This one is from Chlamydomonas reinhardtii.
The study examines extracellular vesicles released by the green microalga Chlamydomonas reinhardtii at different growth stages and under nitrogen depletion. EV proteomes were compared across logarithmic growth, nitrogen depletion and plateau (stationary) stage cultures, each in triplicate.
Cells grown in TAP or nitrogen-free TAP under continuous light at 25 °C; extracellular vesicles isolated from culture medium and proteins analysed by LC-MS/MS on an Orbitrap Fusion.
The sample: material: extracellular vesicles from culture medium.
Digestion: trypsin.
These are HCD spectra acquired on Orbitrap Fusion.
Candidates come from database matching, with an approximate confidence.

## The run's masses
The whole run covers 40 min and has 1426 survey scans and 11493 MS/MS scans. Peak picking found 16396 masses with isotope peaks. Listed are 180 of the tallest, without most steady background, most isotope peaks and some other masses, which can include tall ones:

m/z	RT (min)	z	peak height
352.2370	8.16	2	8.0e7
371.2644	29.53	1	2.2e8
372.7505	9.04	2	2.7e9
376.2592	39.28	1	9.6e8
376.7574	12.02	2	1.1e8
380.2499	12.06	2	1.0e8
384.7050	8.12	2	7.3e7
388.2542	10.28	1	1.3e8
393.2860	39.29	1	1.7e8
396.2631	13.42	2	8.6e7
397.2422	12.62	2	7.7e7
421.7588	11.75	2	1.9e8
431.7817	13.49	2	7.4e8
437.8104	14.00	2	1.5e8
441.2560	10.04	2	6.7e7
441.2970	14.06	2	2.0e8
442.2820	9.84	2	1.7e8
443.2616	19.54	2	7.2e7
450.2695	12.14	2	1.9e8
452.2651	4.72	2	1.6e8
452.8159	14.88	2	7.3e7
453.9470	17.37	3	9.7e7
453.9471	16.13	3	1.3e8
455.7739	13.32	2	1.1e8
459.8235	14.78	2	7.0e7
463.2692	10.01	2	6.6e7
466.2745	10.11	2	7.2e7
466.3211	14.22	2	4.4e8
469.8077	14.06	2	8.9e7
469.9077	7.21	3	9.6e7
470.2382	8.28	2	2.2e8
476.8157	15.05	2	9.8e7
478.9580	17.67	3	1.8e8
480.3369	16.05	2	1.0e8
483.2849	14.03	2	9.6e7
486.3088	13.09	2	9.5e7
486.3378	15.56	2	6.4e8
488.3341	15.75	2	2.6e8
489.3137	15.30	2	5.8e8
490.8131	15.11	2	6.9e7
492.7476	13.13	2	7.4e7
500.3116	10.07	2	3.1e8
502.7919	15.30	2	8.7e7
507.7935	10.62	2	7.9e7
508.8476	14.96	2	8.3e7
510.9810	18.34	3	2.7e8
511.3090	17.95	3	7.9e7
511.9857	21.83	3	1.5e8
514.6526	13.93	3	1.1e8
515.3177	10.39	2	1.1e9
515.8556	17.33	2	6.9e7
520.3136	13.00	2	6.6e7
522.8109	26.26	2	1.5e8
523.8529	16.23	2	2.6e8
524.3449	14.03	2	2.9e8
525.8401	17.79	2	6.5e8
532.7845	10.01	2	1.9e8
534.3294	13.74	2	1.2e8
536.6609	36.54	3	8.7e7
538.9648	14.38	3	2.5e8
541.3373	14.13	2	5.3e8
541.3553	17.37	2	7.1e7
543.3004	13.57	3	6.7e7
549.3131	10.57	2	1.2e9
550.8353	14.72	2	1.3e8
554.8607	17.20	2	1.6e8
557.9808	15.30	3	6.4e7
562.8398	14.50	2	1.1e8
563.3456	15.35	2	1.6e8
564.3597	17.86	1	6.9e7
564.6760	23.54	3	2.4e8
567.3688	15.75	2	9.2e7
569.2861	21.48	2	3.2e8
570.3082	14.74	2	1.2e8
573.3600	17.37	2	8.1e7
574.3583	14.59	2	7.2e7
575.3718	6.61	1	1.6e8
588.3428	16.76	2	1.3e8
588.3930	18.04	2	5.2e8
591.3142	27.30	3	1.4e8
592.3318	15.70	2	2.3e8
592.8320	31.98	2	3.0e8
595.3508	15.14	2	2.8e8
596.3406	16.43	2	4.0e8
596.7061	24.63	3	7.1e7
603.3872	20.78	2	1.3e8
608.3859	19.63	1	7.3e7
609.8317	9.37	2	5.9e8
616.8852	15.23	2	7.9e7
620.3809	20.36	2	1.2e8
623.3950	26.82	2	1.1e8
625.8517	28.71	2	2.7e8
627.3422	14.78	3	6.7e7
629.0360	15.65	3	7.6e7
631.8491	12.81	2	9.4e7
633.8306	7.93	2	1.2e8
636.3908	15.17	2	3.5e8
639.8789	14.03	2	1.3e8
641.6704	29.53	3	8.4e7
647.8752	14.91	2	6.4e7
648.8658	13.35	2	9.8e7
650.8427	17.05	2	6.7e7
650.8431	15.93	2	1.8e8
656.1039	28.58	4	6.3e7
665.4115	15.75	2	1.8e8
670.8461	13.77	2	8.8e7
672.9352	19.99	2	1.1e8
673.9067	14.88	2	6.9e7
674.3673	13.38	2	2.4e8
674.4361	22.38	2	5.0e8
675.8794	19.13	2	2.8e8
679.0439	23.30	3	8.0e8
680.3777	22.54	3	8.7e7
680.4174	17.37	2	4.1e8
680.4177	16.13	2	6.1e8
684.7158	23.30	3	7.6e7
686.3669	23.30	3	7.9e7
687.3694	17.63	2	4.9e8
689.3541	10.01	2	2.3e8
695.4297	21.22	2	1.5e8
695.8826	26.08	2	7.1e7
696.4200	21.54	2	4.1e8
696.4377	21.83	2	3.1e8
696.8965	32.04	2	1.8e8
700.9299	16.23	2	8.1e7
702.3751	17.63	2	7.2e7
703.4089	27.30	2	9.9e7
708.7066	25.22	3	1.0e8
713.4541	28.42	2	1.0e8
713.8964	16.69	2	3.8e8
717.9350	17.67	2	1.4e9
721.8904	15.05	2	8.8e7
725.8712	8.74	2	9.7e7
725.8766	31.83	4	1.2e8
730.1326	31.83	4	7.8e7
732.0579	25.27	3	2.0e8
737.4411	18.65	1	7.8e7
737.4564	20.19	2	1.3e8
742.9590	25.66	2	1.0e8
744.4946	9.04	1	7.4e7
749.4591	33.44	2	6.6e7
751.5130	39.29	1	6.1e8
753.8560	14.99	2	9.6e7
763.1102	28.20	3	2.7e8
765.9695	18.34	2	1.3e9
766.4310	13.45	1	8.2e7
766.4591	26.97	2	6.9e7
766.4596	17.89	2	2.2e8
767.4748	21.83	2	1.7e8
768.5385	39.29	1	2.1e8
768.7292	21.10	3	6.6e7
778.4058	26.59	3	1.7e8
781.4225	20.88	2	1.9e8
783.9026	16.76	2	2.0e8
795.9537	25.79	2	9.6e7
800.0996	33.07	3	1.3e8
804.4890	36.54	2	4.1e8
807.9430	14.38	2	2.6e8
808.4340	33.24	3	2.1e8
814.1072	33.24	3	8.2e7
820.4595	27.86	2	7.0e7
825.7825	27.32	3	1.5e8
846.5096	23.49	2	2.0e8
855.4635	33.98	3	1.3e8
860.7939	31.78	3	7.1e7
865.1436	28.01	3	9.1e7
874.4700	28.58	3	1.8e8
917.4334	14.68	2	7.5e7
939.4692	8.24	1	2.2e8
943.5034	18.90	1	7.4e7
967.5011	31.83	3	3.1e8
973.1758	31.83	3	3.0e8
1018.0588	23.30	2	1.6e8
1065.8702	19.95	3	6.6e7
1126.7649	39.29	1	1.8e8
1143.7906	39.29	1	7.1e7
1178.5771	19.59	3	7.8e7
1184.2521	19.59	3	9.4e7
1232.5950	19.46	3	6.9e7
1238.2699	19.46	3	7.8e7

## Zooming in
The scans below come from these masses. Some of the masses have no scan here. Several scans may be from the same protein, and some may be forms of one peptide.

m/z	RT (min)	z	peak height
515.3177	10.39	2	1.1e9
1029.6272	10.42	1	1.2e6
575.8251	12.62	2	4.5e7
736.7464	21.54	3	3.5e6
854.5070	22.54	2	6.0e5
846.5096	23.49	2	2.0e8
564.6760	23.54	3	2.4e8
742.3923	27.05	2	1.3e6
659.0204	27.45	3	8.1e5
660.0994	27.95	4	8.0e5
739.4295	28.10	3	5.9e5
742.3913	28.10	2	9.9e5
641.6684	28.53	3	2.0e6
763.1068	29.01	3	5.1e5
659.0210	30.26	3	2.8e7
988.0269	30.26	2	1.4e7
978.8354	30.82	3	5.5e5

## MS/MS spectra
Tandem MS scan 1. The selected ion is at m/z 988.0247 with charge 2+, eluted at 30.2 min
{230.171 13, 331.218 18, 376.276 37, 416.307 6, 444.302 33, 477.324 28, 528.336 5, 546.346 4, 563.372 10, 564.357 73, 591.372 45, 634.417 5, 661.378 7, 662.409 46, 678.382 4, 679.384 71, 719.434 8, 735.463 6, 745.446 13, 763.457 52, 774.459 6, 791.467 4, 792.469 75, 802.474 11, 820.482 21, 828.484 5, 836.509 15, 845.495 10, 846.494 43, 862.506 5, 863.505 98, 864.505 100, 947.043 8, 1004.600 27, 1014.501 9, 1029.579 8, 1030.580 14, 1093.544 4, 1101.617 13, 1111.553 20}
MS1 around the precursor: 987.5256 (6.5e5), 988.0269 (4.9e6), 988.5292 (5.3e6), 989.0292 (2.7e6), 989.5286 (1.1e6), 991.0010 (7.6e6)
Peptide candidates: {"[TMT6plex]-TLFATTPC[Trioxidation]ALDSTK[TMT6plex]": "fairly high, 90%"}
From: Uncharacterized protein (CHLRE_18g750047v5, A0A2K3CNK7)
Peak identities:
864.505 b6
863.505 y6
792.469 y5
564.357 y3
679.384 y4
763.457 b5
662.409 b4
591.372 b3
846.494 b6-H2O
376.276 y1
444.302 b2
477.324 y2
1111.553 y8
331.218 b1
836.509 a6
230.171 whole tag
745.446 b5-H2O
845.495 y6-H2O
563.372 a3
1014.501 y7
661.378 y4-H2O
774.459 y5-H2O
735.463 a5
416.307 a2
634.417 a4
546.346 y3-H2O
1093.544 y8-H2O

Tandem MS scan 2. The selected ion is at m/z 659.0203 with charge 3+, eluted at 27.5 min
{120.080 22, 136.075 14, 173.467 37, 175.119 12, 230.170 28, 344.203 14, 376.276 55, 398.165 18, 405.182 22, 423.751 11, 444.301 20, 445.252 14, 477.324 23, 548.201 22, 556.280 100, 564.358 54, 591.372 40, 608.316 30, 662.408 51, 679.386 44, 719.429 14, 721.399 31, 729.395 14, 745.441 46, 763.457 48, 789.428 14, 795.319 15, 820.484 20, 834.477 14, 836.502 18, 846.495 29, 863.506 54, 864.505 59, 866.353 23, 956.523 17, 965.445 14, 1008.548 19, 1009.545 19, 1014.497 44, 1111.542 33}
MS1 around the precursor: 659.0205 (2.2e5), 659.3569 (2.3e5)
The same neutral mass as scan 1, at another charge, but 3 min earlier. The peaks in common include that scan's b6, y1, y2, y3, y4, y6, y7 and y8.
Peptide candidates: {"[TMT6plex]-TLFATTPC[Trioxidation]ALDSTK[TMT6plex]": "fairly high, 90%"}
From: Uncharacterized protein (CHLRE_18g750047v5, A0A2K3CNK7)
Peak identities:
556.280 y8(2+)
864.505 b6
376.276 y1
564.358 y3
863.506 y6
662.408 b4
763.457 b5
745.441 b5-H2O
1014.497 y7
679.386 y4
591.372 b3
1111.542 y8
846.495 b6-H2O
230.170 whole tag
477.324 y2
120.080 imm F
548.201 int(PC[Trioxidation]ALD)
444.301 b2

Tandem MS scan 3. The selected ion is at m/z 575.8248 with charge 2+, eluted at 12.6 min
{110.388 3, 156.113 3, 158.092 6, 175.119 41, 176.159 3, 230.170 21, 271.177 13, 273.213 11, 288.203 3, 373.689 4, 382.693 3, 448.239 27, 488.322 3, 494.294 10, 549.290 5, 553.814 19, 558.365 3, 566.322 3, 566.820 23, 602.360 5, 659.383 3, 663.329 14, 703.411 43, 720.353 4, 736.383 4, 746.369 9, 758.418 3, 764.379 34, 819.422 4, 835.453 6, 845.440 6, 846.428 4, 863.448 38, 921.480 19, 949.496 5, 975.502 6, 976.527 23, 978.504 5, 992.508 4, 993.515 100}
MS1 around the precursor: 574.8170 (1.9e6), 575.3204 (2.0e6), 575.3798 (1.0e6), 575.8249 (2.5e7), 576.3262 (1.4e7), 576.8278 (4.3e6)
Peptide candidates: {"[TMT6plex]-W[Dioxidation]TNTVLR": "fairly high, 90%"}
From: Uncharacterized protein (CHLRE_18g750047v5, A0A2K3CNK7)
Peak identities:
703.411 y6
175.119 y1
863.448 b5
764.379 b4
448.239 b1
566.820 parent-H2O(2+)
976.527 b6
230.170 whole tag
663.329 b3
271.177 y2-NH3
746.369 b4-H2O
835.453 a5
845.440 b5-H2O
158.092 y1-NH3
549.290 b2
602.360 y5
736.383 a4
846.428 b5-NH3
288.203 y2
488.322 y4

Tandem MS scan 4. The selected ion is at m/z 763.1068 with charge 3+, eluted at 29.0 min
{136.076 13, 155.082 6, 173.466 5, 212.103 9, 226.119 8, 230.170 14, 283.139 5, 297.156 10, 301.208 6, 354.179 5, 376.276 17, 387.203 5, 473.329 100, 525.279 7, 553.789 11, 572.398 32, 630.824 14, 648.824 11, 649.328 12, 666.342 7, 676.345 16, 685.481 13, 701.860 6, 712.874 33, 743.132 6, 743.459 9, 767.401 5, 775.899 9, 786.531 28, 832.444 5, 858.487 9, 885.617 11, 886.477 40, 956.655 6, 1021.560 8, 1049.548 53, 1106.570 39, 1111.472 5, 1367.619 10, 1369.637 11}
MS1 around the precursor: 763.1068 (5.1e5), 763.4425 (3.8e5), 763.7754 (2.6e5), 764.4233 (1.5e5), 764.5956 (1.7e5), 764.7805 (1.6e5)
Peptide candidates: {"[TMT6plex]-AGSSSGPLYGPGAAVTIVPK[TMT6plex]": "high, 99%"}
From: Uncharacterized protein (CHLRE_18g750047v5, A0A2K3CNK7)
Peak identities:
473.329 y2
1049.548 b9
886.477 b8
1106.570 b10
572.398 y3
786.531 y5
376.276 y1
676.345 b6
230.170 whole tag
685.481 y4
136.076 imm Y
297.156 int(PGAA)
858.487 a8
212.103 int(GPG)
226.119 int(PGA)
1021.560 a9
155.082 int(GP)
301.208 b1
283.139 int(GPGA)

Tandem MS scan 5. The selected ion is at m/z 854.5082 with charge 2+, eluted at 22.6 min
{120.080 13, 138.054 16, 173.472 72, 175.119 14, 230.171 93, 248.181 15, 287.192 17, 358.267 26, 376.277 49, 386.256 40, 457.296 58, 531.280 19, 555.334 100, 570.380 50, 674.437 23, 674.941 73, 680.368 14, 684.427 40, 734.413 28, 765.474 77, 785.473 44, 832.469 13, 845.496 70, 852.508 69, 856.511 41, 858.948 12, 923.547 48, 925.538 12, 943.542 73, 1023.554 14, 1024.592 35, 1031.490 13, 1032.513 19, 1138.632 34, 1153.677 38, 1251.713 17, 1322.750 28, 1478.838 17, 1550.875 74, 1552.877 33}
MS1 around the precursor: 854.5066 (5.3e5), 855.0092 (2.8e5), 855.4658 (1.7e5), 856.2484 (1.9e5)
Peptide candidates: not identified

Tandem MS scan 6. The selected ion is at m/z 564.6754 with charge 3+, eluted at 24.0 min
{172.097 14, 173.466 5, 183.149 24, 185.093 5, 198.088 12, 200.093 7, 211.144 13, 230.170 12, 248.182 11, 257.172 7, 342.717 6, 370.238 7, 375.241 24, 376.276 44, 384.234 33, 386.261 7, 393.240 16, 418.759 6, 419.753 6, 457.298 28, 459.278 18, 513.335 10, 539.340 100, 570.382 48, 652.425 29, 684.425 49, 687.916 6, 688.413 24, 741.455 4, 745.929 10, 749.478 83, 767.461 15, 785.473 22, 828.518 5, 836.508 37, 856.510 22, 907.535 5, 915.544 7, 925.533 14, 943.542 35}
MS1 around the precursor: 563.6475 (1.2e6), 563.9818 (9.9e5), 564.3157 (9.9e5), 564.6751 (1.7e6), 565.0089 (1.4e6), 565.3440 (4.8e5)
Peptide candidates: {"[TMT6plex]-GVALNTASPIYK[TMT6plex]": "high, 99%"}
From: Uncharacterized protein (CHLRE_18g750047v5, A0A2K3CNK7)
Peak identities:
539.340 y2
749.478 y4
684.425 b5
570.382 b4
376.276 y1
836.508 y5
943.542 b8
652.425 y3
457.298 b3
375.241 y4(2+)
183.149 int(PI-CO)
856.510 b7
785.473 b6
767.461 b6-H2O
925.533 b8-H2O
211.144 int(PI)
230.170 whole tag
915.544 a8
386.261 b2
418.759 y5(2+)
828.518 a7
185.093 int(SP)

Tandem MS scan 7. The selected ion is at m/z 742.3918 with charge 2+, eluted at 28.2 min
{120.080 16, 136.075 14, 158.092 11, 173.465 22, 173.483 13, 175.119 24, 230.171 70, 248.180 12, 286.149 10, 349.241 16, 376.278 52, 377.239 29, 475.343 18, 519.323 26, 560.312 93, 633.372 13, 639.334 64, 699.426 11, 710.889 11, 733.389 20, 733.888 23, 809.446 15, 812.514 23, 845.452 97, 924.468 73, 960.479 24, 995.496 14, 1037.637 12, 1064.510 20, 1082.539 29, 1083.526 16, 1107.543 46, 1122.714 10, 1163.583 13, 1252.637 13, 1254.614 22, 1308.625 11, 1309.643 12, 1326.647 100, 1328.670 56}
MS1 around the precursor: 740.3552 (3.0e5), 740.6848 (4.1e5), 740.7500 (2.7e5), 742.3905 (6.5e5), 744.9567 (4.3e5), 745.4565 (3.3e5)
Peptide candidates: {"[TMT6plex]-FFDGLN[Deamidated]ASVAGR": "high, 99%"}
From: Uncharacterized protein (CHLRE_18g750047v5, A0A2K3CNK7)
Peak identities:
845.452 y9
560.312 y6
924.468 b6
230.171 whole tag
639.334 b3
1107.543 y11
377.239 b1
1082.539 b8
175.119 y1
960.479 y10
733.888 parent-NH3(2+)
733.389 parent-H2O(2+)
1064.510 b8-H2O
120.080 imm F
349.241 a1
809.446 b5
995.496 b7
1163.583 b9-H2O
1252.637 b10
1309.643 b11
158.092 y1-NH3
286.149 y3-NH3

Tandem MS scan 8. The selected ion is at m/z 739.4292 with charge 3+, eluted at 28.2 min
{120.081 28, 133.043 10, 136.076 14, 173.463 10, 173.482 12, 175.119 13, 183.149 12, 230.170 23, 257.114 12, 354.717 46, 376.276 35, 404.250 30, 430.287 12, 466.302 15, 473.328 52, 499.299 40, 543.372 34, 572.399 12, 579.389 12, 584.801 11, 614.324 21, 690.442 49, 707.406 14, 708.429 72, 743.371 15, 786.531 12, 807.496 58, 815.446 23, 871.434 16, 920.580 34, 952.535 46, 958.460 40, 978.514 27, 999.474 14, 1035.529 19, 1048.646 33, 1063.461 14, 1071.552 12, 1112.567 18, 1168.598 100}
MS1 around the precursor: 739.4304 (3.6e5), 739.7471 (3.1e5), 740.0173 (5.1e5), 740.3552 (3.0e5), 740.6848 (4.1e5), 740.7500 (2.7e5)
Compared with scan 4, the neutral mass is about 71.03 Da lighter. Recurring here: scan 4's y1, y2, y3 and y5. Moved by the same mass: that scan's b8 to 815.446 (b7 here), b9 to 978.514 (b8 here), b10 to 1035.529 (b9 here).
Peptide candidates: {"[TMT6plex]-GSSSGPLYGPGAAVTIVPK[TMT6plex]": "fairly high, 90%"}
From: Uncharacterized protein (CHLRE_18g750047v5, A0A2K3CNK7)
Peak identities:
473.328 y2
376.276 y1
978.514 b8
230.170 whole tag
815.446 b7
1035.529 b9
136.076 imm Y
786.531 y5
572.399 y3

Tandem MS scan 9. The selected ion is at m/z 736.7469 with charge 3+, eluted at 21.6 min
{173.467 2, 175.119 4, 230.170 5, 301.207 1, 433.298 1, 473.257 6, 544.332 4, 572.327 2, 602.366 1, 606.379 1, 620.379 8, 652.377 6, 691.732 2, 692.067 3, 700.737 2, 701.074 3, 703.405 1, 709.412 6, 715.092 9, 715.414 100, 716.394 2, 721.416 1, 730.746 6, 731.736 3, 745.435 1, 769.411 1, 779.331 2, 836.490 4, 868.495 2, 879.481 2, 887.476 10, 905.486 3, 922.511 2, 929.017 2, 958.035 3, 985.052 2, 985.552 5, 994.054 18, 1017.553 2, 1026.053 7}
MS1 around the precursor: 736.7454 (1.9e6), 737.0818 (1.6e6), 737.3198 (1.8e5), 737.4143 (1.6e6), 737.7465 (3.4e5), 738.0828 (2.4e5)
Compared with scan 3, this peptide measures about 1057.58 Da heavier. Shared peaks include scan 3's y1, y5 and y6.
Peptide candidates: {"[TMT6plex]-AGDVM[Oxidation]NIK[TMT6plex]W[Oxidation]TNTVLR": "fairly high, 90%"}
From: Uncharacterized protein (CHLRE_18g750047v5, A0A2K3CNK7)
Peak identities:
715.414 parent-CH4SO(3+)
887.476 y7-H2O
473.257 b3
652.377 b8(2+)
730.746 parent-H2O(3+)
230.170 whole tag
175.119 y1
544.332 a4
836.490 y12-CH4SO(2+)
905.486 y7
1017.553 b14(2+)
868.495 y12(2+)
572.327 b4
745.435 y10(2+)
703.405 y6
602.366 y5
301.207 b1

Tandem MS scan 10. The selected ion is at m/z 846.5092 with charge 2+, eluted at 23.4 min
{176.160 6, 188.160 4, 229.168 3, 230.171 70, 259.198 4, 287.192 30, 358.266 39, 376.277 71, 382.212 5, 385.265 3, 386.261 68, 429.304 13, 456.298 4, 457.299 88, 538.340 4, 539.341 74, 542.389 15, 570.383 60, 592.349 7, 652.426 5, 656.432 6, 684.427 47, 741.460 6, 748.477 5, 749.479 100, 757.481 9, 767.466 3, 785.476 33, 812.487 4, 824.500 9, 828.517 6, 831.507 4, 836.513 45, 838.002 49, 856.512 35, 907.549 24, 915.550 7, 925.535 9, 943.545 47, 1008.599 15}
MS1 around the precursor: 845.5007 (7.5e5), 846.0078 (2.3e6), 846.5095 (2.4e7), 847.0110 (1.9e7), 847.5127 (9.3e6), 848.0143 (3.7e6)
The same neutral mass as scan 6, in a different charge state. The peaks in common include that scan's b6, b7, b8, y1, y2, y3, y4 and y5.
Peptide candidates: {"[TMT6plex]-GVALNTASPIYK[TMT6plex]": "high, 99%"}
From: Uncharacterized protein (CHLRE_18g750047v5, A0A2K3CNK7)
Peak identities:
749.479 y4
457.299 b3
539.341 y2
376.277 y1
230.171 whole tag
386.261 b2
570.383 b4
838.002 parent-NH3(2+)
684.427 b5
943.545 b8
836.513 y5
358.266 a2
856.512 b7
785.476 b6
287.192 b1
907.549 y6
1008.599 y7
542.389 a4
429.304 a3
925.535 b8-H2O
757.481 a6
915.550 a8
828.517 a7
656.432 a5
652.426 y3
259.198 a1
767.466 b6-H2O

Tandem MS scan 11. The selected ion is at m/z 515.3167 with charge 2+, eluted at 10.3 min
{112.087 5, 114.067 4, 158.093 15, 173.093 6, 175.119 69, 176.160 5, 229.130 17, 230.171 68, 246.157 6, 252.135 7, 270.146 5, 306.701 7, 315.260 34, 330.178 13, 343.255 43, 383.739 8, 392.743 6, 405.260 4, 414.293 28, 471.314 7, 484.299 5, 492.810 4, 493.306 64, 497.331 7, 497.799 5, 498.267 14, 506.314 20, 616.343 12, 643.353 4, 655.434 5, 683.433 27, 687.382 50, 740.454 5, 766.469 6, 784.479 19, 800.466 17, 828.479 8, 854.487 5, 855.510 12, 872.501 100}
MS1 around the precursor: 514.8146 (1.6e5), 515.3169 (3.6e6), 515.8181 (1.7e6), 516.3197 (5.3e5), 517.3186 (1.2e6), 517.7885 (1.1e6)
Peptide candidates: {"[TMT6plex]-IATPATAR": "fairly high, 95%"}
From: Uncharacterized protein (CHLRE_18g750047v5, A0A2K3CNK7)
Peak identities:
175.119 y1
230.171 whole tag
687.382 y7
343.255 b1
315.260 a1
414.293 b2
683.433 b5
506.314 parent-H2O(2+)
784.479 b6
229.130 y2-NH3
158.093 y1-NH3
498.267 y5-NH3
330.178 y3-NH3
855.510 b7
616.343 y6
252.135 int(ATP-H2O)
497.331 b3-H2O
766.469 b6-H2O
246.157 y2
173.093 int(AT)
270.146 int(ATP)
112.087 imm R-NH3
655.434 a5

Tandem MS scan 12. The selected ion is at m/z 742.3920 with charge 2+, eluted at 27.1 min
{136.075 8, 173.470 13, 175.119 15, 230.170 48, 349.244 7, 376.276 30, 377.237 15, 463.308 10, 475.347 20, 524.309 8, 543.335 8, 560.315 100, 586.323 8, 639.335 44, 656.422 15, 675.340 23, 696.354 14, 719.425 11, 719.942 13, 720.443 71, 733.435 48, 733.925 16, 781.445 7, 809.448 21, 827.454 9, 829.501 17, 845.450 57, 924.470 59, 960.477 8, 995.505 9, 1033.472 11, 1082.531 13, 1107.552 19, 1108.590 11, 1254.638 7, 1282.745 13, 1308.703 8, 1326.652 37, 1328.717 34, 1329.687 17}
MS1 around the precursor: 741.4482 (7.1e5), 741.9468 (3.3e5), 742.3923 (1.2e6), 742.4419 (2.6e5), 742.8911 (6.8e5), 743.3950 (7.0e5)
The same precursor as scan 7. Recurring here: that scan's b6, b7, b8, y1, y6, y9, y10 and y11.
Peptide candidates: {"[TMT6plex]-FFDGLN[Deamidated]ASVAGR": "high, 99%"}
From: Uncharacterized protein (CHLRE_18g750047v5, A0A2K3CNK7)
Peak identities:
560.315 y6
924.470 b6
845.450 y9
230.170 whole tag
639.335 b3
675.340 y7
809.448 b5
1107.552 y11
377.237 b1
175.119 y1
696.354 b4
1082.531 b8
995.505 b7
524.309 b2
960.477 y10
781.445 a5
349.244 a1

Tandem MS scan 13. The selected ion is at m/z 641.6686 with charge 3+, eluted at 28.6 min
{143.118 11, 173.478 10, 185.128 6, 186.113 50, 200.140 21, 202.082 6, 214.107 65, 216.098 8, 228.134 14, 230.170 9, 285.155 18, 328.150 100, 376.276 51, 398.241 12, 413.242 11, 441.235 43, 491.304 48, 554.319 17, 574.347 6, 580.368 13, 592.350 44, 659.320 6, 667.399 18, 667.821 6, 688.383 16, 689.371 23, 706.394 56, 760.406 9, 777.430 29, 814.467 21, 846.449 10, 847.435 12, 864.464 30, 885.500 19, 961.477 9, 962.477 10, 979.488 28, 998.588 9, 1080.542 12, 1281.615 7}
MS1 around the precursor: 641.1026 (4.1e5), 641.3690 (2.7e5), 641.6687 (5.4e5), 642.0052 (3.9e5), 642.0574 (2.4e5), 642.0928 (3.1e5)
Peptide candidates: no peptide assigned

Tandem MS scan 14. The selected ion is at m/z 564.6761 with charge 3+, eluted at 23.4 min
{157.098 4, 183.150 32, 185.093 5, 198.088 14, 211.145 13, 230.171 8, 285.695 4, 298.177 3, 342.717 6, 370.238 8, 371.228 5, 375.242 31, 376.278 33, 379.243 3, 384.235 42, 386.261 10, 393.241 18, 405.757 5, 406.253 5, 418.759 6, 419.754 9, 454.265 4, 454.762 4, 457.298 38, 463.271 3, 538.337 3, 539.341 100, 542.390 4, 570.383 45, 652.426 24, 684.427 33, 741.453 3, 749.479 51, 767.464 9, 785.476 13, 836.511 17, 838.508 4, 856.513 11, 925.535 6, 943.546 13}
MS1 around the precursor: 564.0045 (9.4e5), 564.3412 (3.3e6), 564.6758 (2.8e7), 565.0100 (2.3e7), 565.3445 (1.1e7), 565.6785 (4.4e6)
The same precursor as scan 6. Shared peaks include scan 6's b8, y1, y2, y3, y4, y4(2+), y5 and y5(2+).
Peptide candidates: {"[TMT6plex]-GVALNTASPIYK[TMT6plex]": "high, 99%"}
From: Uncharacterized protein (CHLRE_18g750047v5, A0A2K3CNK7)
Peak identities:
539.341 y2
749.479 y4
570.383 b4
457.298 b3
684.427 b5
376.278 y1
183.150 int(PI-CO)
375.242 y4(2+)
652.426 y3
836.511 y5
211.145 int(PI)
943.546 b8
785.476 b6
856.513 b7
386.261 b2
767.464 b6-H2O
230.171 whole tag
925.535 b8-H2O
418.759 y5(2+)
185.093 int(SP)
838.508 b7-H2O
157.098 int(SP-CO)
542.390 a4
298.177 int(SPI)

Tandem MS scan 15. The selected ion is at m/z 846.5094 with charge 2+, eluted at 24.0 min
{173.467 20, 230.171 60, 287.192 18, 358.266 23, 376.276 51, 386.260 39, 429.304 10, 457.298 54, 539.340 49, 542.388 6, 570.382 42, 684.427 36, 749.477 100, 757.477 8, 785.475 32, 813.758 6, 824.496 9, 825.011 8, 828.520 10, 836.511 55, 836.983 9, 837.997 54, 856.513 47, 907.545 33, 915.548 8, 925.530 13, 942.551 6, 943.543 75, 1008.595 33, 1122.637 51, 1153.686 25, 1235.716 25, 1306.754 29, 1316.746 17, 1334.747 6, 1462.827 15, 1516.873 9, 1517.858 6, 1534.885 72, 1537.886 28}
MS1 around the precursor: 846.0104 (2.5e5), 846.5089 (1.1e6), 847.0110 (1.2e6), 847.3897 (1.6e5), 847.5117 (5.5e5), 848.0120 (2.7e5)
Same neutral mass as scan 6, in a different charge state and at about the same time. Recurring here: scan 6's b5, b6, b7, b8, y1, y2, y4 and y5.
Peptide candidates: {"[TMT6plex]-GVALNTASPIYK[TMT6plex]": "high, 99%"}
From: Uncharacterized protein (CHLRE_18g750047v5, A0A2K3CNK7)
Peak identities:
749.477 y4
943.543 b8
230.171 whole tag
836.511 y5
457.298 b3
837.997 parent-NH3(2+)
376.276 y1
1122.637 y8
539.340 y2
856.513 b7
570.382 b4
386.260 b2
684.427 b5
1008.595 y7
907.545 y6
785.475 b6
1306.754 y10
1153.686 b10
1235.716 y9
358.266 a2
287.192 b1
1316.746 b11
925.530 b8-H2O
429.304 a3
828.520 a7
915.548 a8
757.477 a6
542.388 a4

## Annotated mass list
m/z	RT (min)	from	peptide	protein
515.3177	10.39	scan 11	[TMT6plex]-IATPATAR	Uncharacterized protein (A0A2K3CNK7)
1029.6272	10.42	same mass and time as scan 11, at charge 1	[TMT6plex]-IATPATAR	Uncharacterized protein (A0A2K3CNK7)
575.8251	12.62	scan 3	[TMT6plex]-W[Dioxidation]TNTVLR	Uncharacterized protein (A0A2K3CNK7)
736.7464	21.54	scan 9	[TMT6plex]-AGDVM[Oxidation]NIK[TMT6plex]W[Oxidation]TNTVLR	Uncharacterized protein (A0A2K3CNK7)
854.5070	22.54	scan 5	unlabelled	-
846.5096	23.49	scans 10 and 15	[TMT6plex]-GVALNTASPIYK[TMT6plex]	Uncharacterized protein (A0A2K3CNK7)
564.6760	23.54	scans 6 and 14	[TMT6plex]-GVALNTASPIYK[TMT6plex]	Uncharacterized protein (A0A2K3CNK7)
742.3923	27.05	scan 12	[TMT6plex]-FFDGLN[Deamidated]ASVAGR	Uncharacterized protein (A0A2K3CNK7)
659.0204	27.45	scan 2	[TMT6plex]-TLFATTPC[Trioxidation]ALDSTK[TMT6plex]	Uncharacterized protein (A0A2K3CNK7)
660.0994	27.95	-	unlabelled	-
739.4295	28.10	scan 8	[TMT6plex]-GSSSGPLYGPGAAVTIVPK[TMT6plex]	Uncharacterized protein (A0A2K3CNK7)
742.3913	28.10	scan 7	[TMT6plex]-FFDGLN[Deamidated]ASVAGR	Uncharacterized protein (A0A2K3CNK7)
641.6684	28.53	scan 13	unlabelled	-
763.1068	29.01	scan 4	[TMT6plex]-AGSSSGPLYGPGAAVTIVPK[TMT6plex]	Uncharacterized protein (A0A2K3CNK7)
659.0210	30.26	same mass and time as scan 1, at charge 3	[TMT6plex]-TLFATTPC[Trioxidation]ALDSTK[TMT6plex]	Uncharacterized protein (A0A2K3CNK7)
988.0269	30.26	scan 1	[TMT6plex]-TLFATTPC[Trioxidation]ALDSTK[TMT6plex]	Uncharacterized protein (A0A2K3CNK7)
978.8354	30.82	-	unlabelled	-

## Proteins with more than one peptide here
- Scans 1, 2, 3, 4, 6, 7, 8, 9, 10, 11, 12, 14 and 15: 8 peptides of Uncharacterized protein (CHLRE_18g750047v5, A0A2K3CNK7). These scans cover residues 3214-3233, 3275-3288, 3510-3517, 3754-3780 and 4297-4308 of its 4534 residues.